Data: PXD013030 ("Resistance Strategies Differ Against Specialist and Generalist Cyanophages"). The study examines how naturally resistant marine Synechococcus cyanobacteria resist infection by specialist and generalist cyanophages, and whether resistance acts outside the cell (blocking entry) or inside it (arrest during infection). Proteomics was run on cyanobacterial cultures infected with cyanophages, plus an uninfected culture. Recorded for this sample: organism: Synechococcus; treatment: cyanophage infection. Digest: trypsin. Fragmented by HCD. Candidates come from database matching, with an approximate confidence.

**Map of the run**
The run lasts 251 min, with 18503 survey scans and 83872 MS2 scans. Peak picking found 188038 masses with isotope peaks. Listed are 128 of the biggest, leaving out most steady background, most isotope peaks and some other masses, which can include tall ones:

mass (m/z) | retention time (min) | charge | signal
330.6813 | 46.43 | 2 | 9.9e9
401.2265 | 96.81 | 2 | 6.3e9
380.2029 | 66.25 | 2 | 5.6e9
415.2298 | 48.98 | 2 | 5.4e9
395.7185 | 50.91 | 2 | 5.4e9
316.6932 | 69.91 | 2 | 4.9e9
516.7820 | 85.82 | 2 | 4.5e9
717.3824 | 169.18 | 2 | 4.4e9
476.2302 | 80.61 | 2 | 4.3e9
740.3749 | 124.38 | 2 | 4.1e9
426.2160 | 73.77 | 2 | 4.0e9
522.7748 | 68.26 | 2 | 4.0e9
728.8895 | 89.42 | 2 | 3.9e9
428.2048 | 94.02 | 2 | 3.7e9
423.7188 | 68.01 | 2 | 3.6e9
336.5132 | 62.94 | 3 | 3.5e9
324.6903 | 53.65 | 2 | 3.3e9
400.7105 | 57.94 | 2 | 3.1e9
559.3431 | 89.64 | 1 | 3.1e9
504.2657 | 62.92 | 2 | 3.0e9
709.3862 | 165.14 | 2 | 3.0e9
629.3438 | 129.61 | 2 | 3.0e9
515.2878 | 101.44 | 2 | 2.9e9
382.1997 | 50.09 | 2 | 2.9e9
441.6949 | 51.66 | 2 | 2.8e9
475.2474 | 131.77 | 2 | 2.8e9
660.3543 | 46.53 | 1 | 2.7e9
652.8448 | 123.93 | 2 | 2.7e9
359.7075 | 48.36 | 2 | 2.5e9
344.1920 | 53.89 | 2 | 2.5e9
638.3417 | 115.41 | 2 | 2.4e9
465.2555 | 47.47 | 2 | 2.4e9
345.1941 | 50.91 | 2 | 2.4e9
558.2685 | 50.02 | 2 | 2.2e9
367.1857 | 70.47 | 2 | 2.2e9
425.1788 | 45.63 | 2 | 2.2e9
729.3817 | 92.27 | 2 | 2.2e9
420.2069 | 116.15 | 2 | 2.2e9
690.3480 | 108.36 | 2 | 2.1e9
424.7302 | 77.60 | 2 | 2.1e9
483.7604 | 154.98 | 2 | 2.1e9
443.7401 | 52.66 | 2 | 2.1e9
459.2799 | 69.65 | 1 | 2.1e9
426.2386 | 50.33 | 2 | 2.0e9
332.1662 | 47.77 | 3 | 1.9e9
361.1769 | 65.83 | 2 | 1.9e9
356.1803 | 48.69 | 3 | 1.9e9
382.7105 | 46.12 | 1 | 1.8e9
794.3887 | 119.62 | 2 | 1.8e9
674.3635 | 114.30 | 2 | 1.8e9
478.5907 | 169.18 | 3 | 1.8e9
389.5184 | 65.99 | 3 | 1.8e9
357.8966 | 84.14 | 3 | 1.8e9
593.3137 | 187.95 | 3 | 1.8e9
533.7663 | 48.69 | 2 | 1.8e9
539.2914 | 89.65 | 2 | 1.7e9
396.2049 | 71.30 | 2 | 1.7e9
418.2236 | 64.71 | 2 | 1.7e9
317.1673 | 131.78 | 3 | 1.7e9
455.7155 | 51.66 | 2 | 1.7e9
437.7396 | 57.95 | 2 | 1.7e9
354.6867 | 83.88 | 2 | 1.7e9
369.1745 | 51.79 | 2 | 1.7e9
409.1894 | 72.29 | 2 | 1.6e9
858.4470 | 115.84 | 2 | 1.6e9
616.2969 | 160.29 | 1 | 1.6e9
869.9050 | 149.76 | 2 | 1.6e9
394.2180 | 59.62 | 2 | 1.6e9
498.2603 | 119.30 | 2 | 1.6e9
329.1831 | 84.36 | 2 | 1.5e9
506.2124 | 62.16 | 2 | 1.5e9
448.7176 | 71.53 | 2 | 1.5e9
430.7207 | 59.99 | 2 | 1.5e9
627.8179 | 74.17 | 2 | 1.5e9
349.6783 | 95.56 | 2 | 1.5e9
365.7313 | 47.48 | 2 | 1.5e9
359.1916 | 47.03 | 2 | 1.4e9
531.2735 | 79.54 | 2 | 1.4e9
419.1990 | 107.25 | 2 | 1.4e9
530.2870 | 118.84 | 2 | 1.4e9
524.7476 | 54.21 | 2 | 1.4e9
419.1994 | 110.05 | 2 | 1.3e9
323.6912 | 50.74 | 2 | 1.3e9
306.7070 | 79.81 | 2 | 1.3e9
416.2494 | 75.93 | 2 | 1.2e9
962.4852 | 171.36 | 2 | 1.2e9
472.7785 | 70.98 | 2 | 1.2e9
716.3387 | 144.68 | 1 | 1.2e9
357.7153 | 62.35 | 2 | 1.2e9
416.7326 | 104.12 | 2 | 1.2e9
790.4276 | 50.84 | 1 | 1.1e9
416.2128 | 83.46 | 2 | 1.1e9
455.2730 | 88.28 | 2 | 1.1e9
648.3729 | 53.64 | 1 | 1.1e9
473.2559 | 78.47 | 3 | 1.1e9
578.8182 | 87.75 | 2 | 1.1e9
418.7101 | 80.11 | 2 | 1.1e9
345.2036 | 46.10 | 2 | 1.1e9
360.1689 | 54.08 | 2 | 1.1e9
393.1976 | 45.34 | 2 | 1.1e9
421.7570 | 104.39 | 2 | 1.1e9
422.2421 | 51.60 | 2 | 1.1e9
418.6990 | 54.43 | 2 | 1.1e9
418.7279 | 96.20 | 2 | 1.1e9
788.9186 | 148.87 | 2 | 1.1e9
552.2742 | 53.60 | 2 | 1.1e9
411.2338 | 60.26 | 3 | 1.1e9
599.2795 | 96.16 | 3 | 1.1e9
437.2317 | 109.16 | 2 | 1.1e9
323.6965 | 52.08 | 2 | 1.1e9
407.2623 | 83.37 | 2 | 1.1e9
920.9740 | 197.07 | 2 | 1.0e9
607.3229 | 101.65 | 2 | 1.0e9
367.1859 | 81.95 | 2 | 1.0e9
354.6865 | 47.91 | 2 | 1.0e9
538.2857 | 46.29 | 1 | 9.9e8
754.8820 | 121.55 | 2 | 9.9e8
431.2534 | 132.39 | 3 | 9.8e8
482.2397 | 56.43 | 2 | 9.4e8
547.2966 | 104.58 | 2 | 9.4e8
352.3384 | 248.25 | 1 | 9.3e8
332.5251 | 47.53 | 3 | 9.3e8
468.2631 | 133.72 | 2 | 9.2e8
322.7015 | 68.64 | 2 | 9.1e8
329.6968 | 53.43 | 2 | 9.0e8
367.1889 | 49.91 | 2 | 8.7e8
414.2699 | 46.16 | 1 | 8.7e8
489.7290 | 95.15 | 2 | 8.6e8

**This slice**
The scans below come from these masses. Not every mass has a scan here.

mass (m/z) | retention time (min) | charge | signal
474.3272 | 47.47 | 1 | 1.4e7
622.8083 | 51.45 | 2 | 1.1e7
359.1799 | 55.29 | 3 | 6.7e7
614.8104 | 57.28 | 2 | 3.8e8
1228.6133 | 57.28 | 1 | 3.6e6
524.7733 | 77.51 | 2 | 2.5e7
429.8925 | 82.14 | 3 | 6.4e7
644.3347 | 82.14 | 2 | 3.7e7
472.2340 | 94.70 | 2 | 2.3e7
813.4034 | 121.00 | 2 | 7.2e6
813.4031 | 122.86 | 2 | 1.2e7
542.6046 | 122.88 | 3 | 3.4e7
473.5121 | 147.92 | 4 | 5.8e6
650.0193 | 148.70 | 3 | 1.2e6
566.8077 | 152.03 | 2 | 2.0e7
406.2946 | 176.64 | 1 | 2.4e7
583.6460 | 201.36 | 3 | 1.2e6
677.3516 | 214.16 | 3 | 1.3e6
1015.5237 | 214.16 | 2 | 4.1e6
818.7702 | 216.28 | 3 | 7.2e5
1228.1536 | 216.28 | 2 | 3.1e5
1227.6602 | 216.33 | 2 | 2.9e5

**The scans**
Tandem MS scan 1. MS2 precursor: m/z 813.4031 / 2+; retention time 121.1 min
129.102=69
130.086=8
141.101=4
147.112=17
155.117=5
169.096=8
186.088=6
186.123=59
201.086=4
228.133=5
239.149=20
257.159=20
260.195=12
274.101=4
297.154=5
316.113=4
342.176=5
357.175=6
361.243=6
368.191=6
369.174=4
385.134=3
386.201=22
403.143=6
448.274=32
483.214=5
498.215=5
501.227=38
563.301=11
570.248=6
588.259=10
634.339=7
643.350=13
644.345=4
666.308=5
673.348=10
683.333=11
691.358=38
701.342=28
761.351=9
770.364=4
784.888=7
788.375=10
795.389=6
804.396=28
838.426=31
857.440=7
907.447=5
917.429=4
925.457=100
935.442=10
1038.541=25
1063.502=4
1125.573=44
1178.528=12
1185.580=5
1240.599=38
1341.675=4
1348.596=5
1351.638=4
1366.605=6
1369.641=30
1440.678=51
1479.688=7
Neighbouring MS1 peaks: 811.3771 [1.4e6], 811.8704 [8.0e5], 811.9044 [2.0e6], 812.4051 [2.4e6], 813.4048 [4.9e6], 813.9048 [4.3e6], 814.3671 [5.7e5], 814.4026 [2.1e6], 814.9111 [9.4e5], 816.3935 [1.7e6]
Fragment annotation: 129.10 -> y1-H2O, 130.09 -> y1-NH3, 147.11 -> y1, 169.10 -> b2-NH3, 186.12 -> b2, 201.09 -> internal-AE, 239.15 -> b3-H2O, 257.16 -> b3, 260.20 -> y2, 274.10 -> internal-ADS, 316.11 -> internal-AED, 361.24 -> y3, 368.19 -> b4-H2O, 369.17 -> b4-NH3, 386.20 -> b4, 403.14 -> internal-AEDS, 448.27 -> y4, 483.21 -> b5-H2O, 501.23 -> b5, 563.30 -> y5, 570.25 -> b6-H2O, 588.26 -> b6, 634.34 -> y6, 673.35 -> y7-H2O, 683.33 -> b7-H2O, 691.36 -> y7, 701.34 -> b7, 770.36 -> b8-H2O, 784.89 -> y15++, 788.38 -> b8, 804.40 -> precursor-H2O++, 838.43 -> y8, 907.45 -> y9-H2O, 917.43 -> b9-H2O, 925.46 -> y9, 935.44 -> b9, 1038.54 -> y10, 1063.50 -> b11, 1125.57 -> y11, 1178.53 -> b12, 1240.60 -> y12, 1348.60 -> b14-H2O, 1351.64 -> y13-H2O, 1366.61 -> b14, 1369.64 -> y13, 1440.68 -> y14, 1479.69 -> b15
Ranking:
- GKAEDSISFGADSTLK [near certain, 99%]

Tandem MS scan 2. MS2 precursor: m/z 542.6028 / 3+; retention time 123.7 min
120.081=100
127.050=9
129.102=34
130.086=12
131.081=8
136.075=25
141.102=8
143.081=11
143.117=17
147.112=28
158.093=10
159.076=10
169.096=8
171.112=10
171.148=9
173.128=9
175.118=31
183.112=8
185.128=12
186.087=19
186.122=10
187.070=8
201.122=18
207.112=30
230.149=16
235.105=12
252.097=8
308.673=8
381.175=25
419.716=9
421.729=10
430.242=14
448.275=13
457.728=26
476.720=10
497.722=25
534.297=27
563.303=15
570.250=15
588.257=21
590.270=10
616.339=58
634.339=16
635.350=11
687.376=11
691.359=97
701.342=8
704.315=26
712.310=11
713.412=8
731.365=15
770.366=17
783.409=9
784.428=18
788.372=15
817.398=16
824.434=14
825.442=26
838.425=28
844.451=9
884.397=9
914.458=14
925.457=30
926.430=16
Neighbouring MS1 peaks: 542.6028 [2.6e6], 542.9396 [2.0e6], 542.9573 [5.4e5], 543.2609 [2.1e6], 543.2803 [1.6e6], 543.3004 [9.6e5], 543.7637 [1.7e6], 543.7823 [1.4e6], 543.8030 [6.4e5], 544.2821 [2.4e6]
Same neutral mass as scan 1, at another charge, but 3 min later. Recurring here: that scan's b8, y1, y4, y5, y6, y7, y8 and y9.
Fragment annotation: 120.08 -> b3-H2O++, 129.10 -> y1-H2O, 130.09 -> y1-NH3, 147.11 -> y1, 159.08 -> internal-AD-CO, 169.10 -> b2-NH3, 173.13 -> internal-SI-CO, 183.11 -> internal-SI-H2O, 186.12 -> b2, 187.07 -> internal-AD, 201.12 -> internal-SI, 207.11 -> internal-SF-CO, 235.11 -> internal-SF, 419.72 -> y8++, 448.28 -> y4, 563.30 -> y5, 570.25 -> b6-H2O, 588.26 -> b6, 634.34 -> y6, 691.36 -> y7, 701.34 -> b7, 770.37 -> b8-H2O, 788.37 -> b8, 838.43 -> y8, 925.46 -> y9
Ranking:
- GKAEDSISFGADSTLK [near certain, 99%]

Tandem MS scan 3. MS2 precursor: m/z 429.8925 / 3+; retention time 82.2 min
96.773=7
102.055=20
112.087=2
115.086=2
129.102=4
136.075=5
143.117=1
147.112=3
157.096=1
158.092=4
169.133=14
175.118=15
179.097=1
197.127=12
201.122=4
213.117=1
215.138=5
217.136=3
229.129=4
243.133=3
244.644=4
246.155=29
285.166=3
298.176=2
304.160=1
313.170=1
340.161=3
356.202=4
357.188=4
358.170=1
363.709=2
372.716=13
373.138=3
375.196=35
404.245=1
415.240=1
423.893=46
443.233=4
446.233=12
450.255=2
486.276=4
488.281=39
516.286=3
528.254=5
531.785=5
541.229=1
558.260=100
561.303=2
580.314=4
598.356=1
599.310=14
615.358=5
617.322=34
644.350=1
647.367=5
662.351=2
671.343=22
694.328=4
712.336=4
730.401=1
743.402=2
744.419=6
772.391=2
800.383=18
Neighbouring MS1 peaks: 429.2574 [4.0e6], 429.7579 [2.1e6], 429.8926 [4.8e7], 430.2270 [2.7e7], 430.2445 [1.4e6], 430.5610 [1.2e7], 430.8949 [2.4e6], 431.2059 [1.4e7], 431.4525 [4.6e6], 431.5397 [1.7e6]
Fragment annotation: 102.06 -> imm E, 112.09 -> imm R-NH3, 158.09 -> y1-NH3, 175.12 -> y1, 179.10 -> y3-H2O++, 213.12 -> b4-H2O++, 215.14 -> internal-IE-CO, 229.13 -> y2-NH3, 243.13 -> internal-IE, 244.64 -> y4++, 246.16 -> y2, 285.17 -> b2, 356.20 -> b3, 357.19 -> y3-H2O, 358.17 -> y3-NH3, 375.20 -> y3, 415.24 -> a4, 443.23 -> b4, 488.28 -> y4, 541.23 -> b5-NH3, 558.26 -> b5, 599.31 -> y5-H2O, 617.32 -> y5, 671.34 -> b6, 730.40 -> y6, 772.39 -> a7, 800.38 -> b7
Ranking:
- RQASDIEIEAR [near certain, 99%]

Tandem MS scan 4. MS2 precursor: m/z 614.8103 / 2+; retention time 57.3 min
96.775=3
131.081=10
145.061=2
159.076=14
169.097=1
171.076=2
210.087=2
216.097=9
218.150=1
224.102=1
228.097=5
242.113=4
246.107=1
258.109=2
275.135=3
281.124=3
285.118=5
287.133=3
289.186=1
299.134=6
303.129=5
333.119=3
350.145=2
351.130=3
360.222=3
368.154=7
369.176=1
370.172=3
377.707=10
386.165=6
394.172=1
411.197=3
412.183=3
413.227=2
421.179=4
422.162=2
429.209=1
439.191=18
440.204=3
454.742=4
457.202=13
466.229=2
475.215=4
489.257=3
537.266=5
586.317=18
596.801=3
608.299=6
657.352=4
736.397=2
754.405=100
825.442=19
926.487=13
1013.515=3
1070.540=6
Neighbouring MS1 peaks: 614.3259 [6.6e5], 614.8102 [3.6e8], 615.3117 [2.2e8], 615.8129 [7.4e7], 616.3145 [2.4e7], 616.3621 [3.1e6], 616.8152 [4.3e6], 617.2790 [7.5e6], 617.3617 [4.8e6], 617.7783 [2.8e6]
Fragment annotation: 131.08 -> a2, 145.06 -> internal-GS, 159.08 -> b2, 169.10 -> internal-AP, 216.10 -> b3, 218.15 -> y2, 228.10 -> internal-GST-H2O, 246.11 -> internal-GST, 275.14 -> a4, 285.12 -> b4-H2O, 289.19 -> y3, 303.13 -> b4, 360.22 -> y4, 369.18 -> internal-APEA, 377.71 -> y8++, 386.17 -> b5-H2O, 413.23 -> y9++, 454.74 -> y10-H2O++, 457.20 -> b6-H2O, 466.23 -> internal-PAPEA, 475.22 -> b6, 537.27 -> internal-PAPEAA, 586.32 -> y6, 657.35 -> y7, 736.40 -> y8-H2O, 754.41 -> y8, 825.44 -> y9, 926.49 -> y10, 1013.52 -> y11, 1070.54 -> y12
Ranking:
- SAGSTAPAPEAAAK [near certain, 99%]

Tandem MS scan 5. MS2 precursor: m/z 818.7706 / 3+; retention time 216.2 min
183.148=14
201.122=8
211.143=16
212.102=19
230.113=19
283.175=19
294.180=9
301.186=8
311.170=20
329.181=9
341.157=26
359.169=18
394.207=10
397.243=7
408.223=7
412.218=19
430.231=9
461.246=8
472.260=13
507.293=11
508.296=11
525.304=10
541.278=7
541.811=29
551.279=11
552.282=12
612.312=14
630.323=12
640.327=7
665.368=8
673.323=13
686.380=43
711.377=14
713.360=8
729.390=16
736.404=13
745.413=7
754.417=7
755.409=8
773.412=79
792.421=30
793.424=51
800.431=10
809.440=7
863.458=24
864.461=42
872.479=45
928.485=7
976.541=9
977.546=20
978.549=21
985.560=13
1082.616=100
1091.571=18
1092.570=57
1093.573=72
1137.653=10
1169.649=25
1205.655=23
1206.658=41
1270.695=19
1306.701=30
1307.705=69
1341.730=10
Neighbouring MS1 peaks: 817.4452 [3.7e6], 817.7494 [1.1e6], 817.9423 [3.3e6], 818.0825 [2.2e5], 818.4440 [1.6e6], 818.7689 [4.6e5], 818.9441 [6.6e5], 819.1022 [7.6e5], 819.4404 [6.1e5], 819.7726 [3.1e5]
Fragment annotation: 183.15 -> internal-PL-CO, 201.12 -> internal-LS, 211.14 -> internal-PL, 230.11 -> y4-NH3++, 341.16 -> b3-H2O, 359.17 -> b3, 397.24 -> internal-SPLV, 541.28 -> b5-H2O, 541.81 -> y10++, 612.31 -> b6-H2O, 630.32 -> b6, 686.38 -> y6, 711.38 -> b7-H2O, 729.39 -> b7, 773.41 -> y7, 800.43 -> b8, 863.46 -> y17++, 872.48 -> y8, 928.49 -> b9, 985.56 -> y9, 1082.62 -> y10, 1169.65 -> y11, 1270.70 -> y12, 1341.73 -> y13
Ranking:
- ATWLSAVAQGQATSPLVSPLEATR [near certain, 99%]
Probably co-isolated: AGTVTIDLAGAIQEFK, charge 2, m/z 817.44; its peaks: 294.18 -> y2, 329.18 -> b4, 430.23 -> b5, 551.28 -> y4, 792.42 -> y7, 976.54 -> y9, 1091.57 -> y10

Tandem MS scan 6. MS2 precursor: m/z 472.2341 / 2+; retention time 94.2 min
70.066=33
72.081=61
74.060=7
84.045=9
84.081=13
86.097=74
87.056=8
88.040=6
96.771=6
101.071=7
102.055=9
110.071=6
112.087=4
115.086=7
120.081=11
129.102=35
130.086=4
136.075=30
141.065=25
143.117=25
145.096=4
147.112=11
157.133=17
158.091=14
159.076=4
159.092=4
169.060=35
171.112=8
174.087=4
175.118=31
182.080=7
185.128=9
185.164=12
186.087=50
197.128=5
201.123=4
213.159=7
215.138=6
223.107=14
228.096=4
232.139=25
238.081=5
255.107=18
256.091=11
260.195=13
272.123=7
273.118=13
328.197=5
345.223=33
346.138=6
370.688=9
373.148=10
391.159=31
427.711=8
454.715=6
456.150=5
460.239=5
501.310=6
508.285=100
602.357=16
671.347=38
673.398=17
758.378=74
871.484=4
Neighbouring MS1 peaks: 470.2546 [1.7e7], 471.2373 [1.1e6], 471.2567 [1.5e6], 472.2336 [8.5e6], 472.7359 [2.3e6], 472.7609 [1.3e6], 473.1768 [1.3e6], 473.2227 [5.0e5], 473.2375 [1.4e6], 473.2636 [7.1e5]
Fragment annotation: 86.10 -> imm L/I, 87.06 -> imm N, 112.09 -> imm R-NH3, 136.08 -> imm Y, 143.12 -> internal-LG-CO, 158.09 -> a2, 169.06 -> b2-NH3, 171.11 -> internal-LG, 175.12 -> y1, 186.09 -> b2, 232.14 -> y2, 255.11 -> b3-H2O, 256.09 -> b3-NH3, 273.12 -> b3, 328.20 -> y3-NH3, 345.22 -> y3, 370.69 -> y6-H2O++, 427.71 -> y7-H2O++, 508.29 -> y4, 671.35 -> y5, 758.38 -> y6
Ranking:
- ANSYYLGR [near certain, 99%]

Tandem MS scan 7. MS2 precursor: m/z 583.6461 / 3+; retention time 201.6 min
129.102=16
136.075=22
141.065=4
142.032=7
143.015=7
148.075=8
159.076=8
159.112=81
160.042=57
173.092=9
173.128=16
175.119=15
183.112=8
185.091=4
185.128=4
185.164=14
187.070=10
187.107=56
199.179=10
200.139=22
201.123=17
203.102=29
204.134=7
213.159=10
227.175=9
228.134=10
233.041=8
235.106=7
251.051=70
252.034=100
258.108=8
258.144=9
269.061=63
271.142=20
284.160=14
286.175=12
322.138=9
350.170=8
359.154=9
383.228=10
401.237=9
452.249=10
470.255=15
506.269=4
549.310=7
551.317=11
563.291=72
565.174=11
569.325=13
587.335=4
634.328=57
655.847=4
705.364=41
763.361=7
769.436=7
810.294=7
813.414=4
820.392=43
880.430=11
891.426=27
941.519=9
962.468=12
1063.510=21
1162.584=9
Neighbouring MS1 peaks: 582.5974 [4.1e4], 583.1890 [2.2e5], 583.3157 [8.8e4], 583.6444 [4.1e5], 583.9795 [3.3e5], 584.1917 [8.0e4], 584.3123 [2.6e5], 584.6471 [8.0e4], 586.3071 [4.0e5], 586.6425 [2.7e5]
Fragment annotation: 159.08 -> internal-AD-CO, 159.11 -> a2, 173.09 -> internal-TA, 173.13 -> internal-VT-CO, 183.11 -> internal-VT-H2O, 185.09 -> y2-H2O, 187.07 -> internal-AD, 187.11 -> b2, 201.12 -> internal-VT, 203.10 -> y2, 258.11 -> internal-AAD, 286.18 -> b3, 350.17 -> y3, 359.15 -> internal-TAAD, 401.24 -> internal-VVTT, 470.26 -> b5-H2O, 506.27 -> y4, 563.29 -> y5, 569.33 -> b6-H2O, 587.34 -> b6, 634.33 -> y6, 705.36 -> y7, 769.44 -> b8-H2O, 820.39 -> y8, 891.43 -> y9, 962.47 -> y10, 1063.51 -> y11, 1162.58 -> y12
Ranking:
- SVVTTVVTAADAAGRFPS [near certain, 99%]

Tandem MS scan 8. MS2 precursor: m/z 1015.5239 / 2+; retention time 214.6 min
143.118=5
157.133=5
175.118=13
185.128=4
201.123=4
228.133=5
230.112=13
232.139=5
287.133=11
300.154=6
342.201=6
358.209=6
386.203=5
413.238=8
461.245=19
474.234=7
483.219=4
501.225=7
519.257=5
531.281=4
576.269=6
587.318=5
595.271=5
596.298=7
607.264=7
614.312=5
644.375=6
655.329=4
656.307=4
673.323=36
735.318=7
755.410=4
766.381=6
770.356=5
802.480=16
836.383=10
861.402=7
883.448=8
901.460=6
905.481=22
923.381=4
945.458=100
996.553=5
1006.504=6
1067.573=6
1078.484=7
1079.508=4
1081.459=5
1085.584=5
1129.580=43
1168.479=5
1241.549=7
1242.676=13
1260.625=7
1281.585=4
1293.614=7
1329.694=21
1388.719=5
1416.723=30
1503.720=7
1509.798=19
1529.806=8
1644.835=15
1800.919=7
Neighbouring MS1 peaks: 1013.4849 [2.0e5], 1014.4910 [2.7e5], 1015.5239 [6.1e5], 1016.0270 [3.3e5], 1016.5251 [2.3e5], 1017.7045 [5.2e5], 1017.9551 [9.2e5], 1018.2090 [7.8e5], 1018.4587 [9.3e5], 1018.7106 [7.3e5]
Fragment annotation: 157.13 -> internal-LA-CO, 175.12 -> y1, 185.13 -> internal-LA, 201.12 -> internal-LS, 230.11 -> b2, 287.13 -> b3, 358.21 -> a4, 386.20 -> b4, 483.22 -> b5-H2O, 501.23 -> b5, 596.30 -> b6-H2O, 607.26 -> y5, 614.31 -> b6, 735.32 -> y6, 770.36 -> b8-H2O, 883.45 -> b9-H2O, 901.46 -> b9, 945.46 -> y8, 1006.50 -> precursor-H2O++, 1067.57 -> b11-H2O, 1085.58 -> b11, 1129.58 -> y10, 1242.68 -> y11, 1329.69 -> y12, 1416.72 -> y13, 1529.81 -> y14, 1644.84 -> y15, 1800.92 -> y17
Ranking:
- TQGVDLSSLLAPIQSSEER [near certain, 99%]

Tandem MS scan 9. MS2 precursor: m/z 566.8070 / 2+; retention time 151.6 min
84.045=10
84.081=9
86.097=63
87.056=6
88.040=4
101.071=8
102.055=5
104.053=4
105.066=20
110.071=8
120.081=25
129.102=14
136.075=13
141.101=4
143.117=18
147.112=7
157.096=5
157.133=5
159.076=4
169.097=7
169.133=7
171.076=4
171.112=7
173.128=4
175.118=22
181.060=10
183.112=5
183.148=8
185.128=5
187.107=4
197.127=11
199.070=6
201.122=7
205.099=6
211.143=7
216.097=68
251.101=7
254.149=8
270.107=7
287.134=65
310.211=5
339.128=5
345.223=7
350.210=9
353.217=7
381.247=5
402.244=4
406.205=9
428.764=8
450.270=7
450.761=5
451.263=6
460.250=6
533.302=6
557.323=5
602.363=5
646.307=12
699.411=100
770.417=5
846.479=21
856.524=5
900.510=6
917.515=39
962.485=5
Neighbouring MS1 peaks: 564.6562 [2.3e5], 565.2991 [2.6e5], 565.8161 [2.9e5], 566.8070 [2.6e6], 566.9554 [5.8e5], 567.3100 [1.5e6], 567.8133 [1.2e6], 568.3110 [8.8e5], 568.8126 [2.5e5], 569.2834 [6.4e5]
Fragment annotation: 84.05 -> imm Q-NH3, 86.10 -> imm L/I, 101.07 -> imm Q, 120.08 -> imm F, 143.12 -> internal-IG-CO, 171.11 -> internal-IG, 173.13 -> internal-SI-CO, 175.12 -> y1, 183.11 -> internal-SI-H2O, 199.07 -> b2-NH3, 201.12 -> internal-SI, 216.10 -> b2, 270.11 -> b3-NH3, 287.13 -> b3, 345.22 -> y3, 350.21 -> y7++, 402.24 -> y4, 602.36 -> y6, 699.41 -> y7, 846.48 -> y8, 917.52 -> y9
Ranking:
- SQAFPSIGGLR [near certain, 99%]

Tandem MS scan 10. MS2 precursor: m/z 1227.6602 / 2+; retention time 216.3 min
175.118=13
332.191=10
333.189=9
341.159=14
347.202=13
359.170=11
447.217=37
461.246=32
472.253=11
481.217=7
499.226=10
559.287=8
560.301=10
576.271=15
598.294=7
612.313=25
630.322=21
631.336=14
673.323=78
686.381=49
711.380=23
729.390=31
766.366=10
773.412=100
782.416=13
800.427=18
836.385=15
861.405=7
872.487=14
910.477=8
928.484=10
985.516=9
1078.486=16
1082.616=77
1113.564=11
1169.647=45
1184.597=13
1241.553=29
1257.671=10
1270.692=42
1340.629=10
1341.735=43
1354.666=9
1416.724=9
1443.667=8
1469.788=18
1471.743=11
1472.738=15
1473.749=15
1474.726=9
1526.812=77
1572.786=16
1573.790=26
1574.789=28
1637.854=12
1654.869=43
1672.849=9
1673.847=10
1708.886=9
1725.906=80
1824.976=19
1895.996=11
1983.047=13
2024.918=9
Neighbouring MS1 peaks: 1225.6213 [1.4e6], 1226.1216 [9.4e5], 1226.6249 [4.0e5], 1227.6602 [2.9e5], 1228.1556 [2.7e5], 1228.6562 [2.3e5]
The same neutral mass as scan 5, at another charge and at about the same time. The peaks in common include scan 5's b9, y6, y7, y8, y10, y11, y12 and y13.
Fragment annotation: 175.12 -> y1, 341.16 -> b3-H2O, 347.20 -> y3, 359.17 -> b3, 472.25 -> b4, 559.29 -> b5, 612.31 -> b6-H2O, 630.32 -> b6, 686.38 -> y6, 711.38 -> b7-H2O, 729.39 -> b7, 773.41 -> y7, 782.42 -> b8-H2O, 800.43 -> b8, 872.49 -> y8, 910.48 -> b9-H2O, 928.48 -> b9, 1082.62 -> y10, 1113.56 -> b11, 1169.65 -> y11, 1184.60 -> b12, 1270.69 -> y12, 1341.74 -> y13, 1354.67 -> b14-H2O, 1469.79 -> y14, 1526.81 -> y15, 1637.85 -> y16-NH3, 1654.87 -> y16, 1708.89 -> y17-NH3, 1725.91 -> y17, 1824.98 -> y18, 1896.00 -> y19, 1983.05 -> y20
Ranking:
- ATWLSAVAQGQATSPLVSPLEATR [very likely, 90%]

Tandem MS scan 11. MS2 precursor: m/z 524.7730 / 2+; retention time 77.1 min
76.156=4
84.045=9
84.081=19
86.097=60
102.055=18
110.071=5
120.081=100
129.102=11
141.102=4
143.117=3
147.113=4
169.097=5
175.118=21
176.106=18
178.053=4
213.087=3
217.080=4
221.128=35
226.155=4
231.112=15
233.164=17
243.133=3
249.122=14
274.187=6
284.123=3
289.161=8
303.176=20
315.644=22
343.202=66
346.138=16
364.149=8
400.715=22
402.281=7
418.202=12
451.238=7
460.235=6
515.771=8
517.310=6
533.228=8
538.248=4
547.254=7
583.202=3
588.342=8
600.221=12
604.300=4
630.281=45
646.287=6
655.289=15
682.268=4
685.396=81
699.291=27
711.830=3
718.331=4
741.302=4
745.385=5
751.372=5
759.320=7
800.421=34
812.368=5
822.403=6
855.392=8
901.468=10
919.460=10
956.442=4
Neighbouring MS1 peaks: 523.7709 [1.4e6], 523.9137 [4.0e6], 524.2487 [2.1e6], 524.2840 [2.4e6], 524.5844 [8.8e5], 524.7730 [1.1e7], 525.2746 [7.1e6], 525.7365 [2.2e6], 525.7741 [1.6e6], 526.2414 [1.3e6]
Fragment annotation: 84.08 -> imm K-NH3, 120.08 -> imm F, 141.10 -> internal-PA-CO, 169.10 -> internal-PA, 175.12 -> y1, 213.09 -> internal-DP, 217.08 -> internal-TD, 221.13 -> a2, 231.11 -> b2-H2O, 249.12 -> b2, 284.12 -> internal-DPA, 343.20 -> y6++, 346.14 -> b3-H2O, 364.15 -> b3, 400.72 -> y7++, 402.28 -> y3, 451.24 -> y8++, 515.77 -> precursor-H2O++, 517.31 -> y4, 588.34 -> y5, 685.40 -> y6, 800.42 -> y7, 901.47 -> y8
Ranking:
- FTDPADVKR [near certain, 99%]

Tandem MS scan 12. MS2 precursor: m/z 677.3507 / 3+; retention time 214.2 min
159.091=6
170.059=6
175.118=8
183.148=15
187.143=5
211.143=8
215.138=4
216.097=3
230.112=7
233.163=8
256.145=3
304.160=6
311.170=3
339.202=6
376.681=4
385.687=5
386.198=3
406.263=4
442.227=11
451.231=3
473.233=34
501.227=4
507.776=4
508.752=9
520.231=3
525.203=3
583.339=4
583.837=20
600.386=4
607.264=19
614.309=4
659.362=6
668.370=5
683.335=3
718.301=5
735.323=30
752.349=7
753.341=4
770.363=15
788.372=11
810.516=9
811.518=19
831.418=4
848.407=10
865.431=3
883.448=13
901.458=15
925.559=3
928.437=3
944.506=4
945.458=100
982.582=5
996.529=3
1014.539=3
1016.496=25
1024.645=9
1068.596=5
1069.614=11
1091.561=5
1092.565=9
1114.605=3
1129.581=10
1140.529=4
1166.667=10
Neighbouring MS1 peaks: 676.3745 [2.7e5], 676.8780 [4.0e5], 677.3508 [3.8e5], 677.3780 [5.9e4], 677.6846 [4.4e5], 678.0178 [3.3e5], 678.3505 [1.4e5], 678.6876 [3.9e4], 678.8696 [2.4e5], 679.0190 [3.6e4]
Same neutral mass as scan 8, in a different charge state and at about the same time. The peaks in common include that scan's b5, b6, b9, y1, y5, y6, y8 and y10.
Fragment annotation: 175.12 -> y1, 183.15 -> internal-PI-CO, 211.14 -> internal-PI, 216.10 -> internal-QS, 230.11 -> b2, 304.16 -> y2, 339.20 -> internal-PIQ, 386.20 -> b4, 473.23 -> y8++, 501.23 -> b5, 508.75 -> y9++, 520.23 -> y4, 607.26 -> y5, 614.31 -> b6, 683.34 -> b7-H2O, 718.30 -> y6-NH3, 735.32 -> y6, 770.36 -> b8-H2O, 788.37 -> b8, 848.41 -> y7, 883.45 -> b9-H2O, 901.46 -> b9, 928.44 -> y8-NH3, 945.46 -> y8, 996.53 -> b10-H2O, 1014.54 -> b10, 1016.50 -> y9, 1129.58 -> y10
Ranking:
- TQGVDLSSLLAPIQSSEER [near certain, 99%]

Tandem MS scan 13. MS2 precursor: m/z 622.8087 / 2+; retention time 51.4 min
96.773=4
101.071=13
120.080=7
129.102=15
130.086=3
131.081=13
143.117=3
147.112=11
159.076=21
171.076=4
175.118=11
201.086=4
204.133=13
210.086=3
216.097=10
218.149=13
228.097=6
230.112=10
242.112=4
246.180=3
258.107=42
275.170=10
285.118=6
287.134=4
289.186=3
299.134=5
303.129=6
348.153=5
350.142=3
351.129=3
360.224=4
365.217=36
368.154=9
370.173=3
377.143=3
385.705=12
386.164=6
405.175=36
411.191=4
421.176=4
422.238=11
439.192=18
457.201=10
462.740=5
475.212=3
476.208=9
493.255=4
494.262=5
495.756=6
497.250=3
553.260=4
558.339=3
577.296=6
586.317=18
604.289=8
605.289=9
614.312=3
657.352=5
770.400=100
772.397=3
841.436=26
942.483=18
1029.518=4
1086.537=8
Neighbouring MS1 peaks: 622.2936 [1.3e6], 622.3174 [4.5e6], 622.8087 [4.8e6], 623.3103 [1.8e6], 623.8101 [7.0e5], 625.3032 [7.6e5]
Against scan 4, this peptide measures about 16.00 Da heavier. The peaks in common include that scan's b3, b4, b6, y2, y3, y4, y6 and y7. Shifted by that mass, divided by the ion's charge: that scan's y8 to 770.40, y8++ to 385.71, y9 to 841.44, y10 to 942.48, y11 to 1029.52.
Fragment annotation: 129.10 -> y1-H2O, 130.09 -> y1-NH3, 131.08 -> a2, 147.11 -> y1, 159.08 -> b2, 201.09 -> internal-EA, 216.10 -> b3, 218.15 -> y2, 285.12 -> b4-H2O, 289.19 -> y3, 303.13 -> b4, 360.22 -> y4, 385.71 -> y8++, 386.16 -> b5-H2O, 457.20 -> b6-H2O, 462.74 -> y10-H2O++, 475.21 -> b6, 553.26 -> internal-P[+15.9949]APEAA, 586.32 -> y6, 657.35 -> y7, 770.40 -> y8, 841.44 -> y9, 942.48 -> y10, 1029.52 -> y11, 1086.54 -> y12
Ranking:
- SAGSTAP[+15.9949]APEAAAK [very likely, 90%]

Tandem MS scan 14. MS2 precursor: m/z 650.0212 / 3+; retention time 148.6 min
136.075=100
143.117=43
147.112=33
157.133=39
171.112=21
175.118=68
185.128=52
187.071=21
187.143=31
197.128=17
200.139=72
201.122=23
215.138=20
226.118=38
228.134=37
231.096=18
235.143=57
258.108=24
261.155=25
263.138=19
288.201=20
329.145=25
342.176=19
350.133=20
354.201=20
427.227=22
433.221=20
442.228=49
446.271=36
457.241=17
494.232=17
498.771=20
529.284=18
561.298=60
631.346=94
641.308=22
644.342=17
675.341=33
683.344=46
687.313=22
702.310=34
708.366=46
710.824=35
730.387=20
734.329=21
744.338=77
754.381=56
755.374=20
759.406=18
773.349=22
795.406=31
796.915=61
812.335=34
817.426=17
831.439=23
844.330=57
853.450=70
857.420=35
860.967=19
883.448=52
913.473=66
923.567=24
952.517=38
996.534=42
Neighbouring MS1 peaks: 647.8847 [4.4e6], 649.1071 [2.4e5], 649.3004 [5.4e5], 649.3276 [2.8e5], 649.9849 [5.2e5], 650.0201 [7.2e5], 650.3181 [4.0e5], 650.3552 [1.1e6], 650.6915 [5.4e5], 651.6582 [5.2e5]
Fragment annotation: 143.12 -> a2, 147.11 -> y1, 171.11 -> b2, 261.16 -> y2, 342.18 -> y6++, 427.23 -> y8++, 433.22 -> b8-H2O++, 442.23 -> b8++, 498.77 -> b9++, 641.31 -> internal-PEETAL, 644.34 -> precursor-NH3+++, 683.34 -> y6, 754.38 -> y7, 759.41 -> b14++, 796.92 -> y15++, 853.45 -> y8, 883.45 -> b8, 952.52 -> y9, 996.53 -> b9
Ranking:
- GLK[+57.0215]PEETALVVAHDAVNK [long shot, 30%]
- [+57.0215]-GLKPEETALVVAHDAVNK [long shot, 30%]

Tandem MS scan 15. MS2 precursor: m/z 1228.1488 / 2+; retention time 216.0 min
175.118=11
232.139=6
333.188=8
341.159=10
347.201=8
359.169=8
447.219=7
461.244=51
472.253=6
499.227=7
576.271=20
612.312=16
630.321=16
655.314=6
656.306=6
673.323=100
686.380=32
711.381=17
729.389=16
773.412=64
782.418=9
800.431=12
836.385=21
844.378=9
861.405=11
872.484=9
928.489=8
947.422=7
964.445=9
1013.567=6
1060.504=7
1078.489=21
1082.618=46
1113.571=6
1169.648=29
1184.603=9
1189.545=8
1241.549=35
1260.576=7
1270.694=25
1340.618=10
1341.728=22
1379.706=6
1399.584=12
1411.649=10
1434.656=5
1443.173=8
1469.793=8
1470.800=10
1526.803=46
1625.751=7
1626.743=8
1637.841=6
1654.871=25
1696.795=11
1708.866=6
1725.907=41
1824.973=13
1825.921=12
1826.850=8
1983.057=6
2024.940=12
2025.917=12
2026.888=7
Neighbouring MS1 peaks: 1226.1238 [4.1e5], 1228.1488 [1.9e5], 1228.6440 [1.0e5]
Fragment annotation: 175.12 -> y1, 341.16 -> b3-H2O, 347.20 -> y3, 359.17 -> b3, 472.25 -> b4, 612.31 -> b6-H2O, 630.32 -> b6, 686.38 -> y6, 711.38 -> b7-H2O, 729.39 -> b7, 773.41 -> y7, 782.42 -> b8-H2O, 800.43 -> b8, 872.48 -> y8, 928.49 -> b9, 1082.62 -> y10, 1113.57 -> b11, 1169.65 -> y11, 1184.60 -> b12, 1270.69 -> y12, 1341.73 -> y13, 1469.79 -> y14, 1470.80 -> y14 isotope, 1526.80 -> y15, 1637.84 -> y16-NH3, 1654.87 -> y16, 1708.87 -> y17-NH3, 1725.91 -> y17, 1824.97 -> y18, 1983.06 -> y20
Ranking:
- ATWLSAVAQGQATSPLVSPLEATR selected as M+1 [near certain, 99%]

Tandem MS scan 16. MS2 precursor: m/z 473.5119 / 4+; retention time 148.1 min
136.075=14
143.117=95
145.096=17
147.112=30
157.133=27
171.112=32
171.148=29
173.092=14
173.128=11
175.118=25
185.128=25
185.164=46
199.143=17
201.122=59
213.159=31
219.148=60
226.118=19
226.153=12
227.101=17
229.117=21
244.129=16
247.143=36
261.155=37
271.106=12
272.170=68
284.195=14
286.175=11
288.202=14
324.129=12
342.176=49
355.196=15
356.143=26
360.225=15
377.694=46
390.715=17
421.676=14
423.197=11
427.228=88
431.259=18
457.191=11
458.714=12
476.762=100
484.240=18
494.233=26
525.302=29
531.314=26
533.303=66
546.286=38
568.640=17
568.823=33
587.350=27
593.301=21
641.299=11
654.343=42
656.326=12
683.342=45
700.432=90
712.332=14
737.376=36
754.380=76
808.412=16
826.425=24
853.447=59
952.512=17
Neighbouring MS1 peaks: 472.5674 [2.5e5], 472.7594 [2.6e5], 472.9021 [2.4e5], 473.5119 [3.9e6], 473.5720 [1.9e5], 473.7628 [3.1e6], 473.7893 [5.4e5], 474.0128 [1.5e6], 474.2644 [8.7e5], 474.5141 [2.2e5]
Fragment annotation: 143.12 -> a2, 145.10 -> internal-TA-CO, 147.11 -> y1, 157.13 -> internal-AL-CO, 171.11 -> b2, 171.15 -> internal-VV-CO, 173.09 -> internal-TA, 185.13 -> internal-AL, 185.16 -> internal-LV-CO, 199.14 -> internal-VV, 213.16 -> internal-LV, 226.15 -> internal-KP, 227.10 -> internal-PE, 244.13 -> y2-NH3, 261.16 -> y2, 284.20 -> internal-ALV, 286.18 -> internal-TAL, 324.13 -> internal-AHD, 342.18 -> y6++, 355.20 -> internal-KPE, 356.14 -> internal-PEE, 360.23 -> y3, 377.69 -> y7++, 423.20 -> internal-VAHD, 427.23 -> y8++, 431.26 -> y4, 457.19 -> internal-PEET, 476.76 -> y9++, 484.24 -> internal-KPEE, 525.30 -> b5, 533.30 -> y10++, 546.29 -> y5, 568.82 -> y11++, 654.34 -> b6, 683.34 -> y6, 737.38 -> b7-H2O, 754.38 -> y7, 808.41 -> b8-H2O, 826.43 -> b8, 853.45 -> y8, 952.51 -> y9
Ranking:
- GLKPEETALVVAHDAVNK [near certain, 99%]

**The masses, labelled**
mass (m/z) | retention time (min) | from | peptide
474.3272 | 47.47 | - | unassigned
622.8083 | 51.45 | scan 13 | SAGSTAP[+15.9949]APEAAAK
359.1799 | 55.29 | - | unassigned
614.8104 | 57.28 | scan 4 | SAGSTAPAPEAAAK
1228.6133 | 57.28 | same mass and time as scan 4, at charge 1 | SAGSTAPAPEAAAK
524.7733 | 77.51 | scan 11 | FTDPADVKR
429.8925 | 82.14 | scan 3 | RQASDIEIEAR
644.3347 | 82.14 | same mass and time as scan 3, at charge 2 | RQASDIEIEAR
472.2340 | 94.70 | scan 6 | ANSYYLGR
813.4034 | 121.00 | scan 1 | GKAEDSISFGADSTLK
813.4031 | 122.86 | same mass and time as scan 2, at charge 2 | GKAEDSISFGADSTLK
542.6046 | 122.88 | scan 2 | GKAEDSISFGADSTLK
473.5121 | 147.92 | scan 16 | GLKPEETALVVAHDAVNK
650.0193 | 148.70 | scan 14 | GLK[+57.0215]PEETALVVAHDAVNK (only a guess)
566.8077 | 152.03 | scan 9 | SQAFPSIGGLR
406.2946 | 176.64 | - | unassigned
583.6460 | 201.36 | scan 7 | SVVTTVVTAADAAGRFPS
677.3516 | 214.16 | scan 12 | TQGVDLSSLLAPIQSSEER
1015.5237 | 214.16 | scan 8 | TQGVDLSSLLAPIQSSEER
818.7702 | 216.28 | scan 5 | ATWLSAVAQGQATSPLVSPLEATR
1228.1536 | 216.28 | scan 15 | ATWLSAVAQGQATSPLVSPLEATR selected as M+1
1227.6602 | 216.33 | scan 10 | ATWLSAVAQGQATSPLVSPLEATR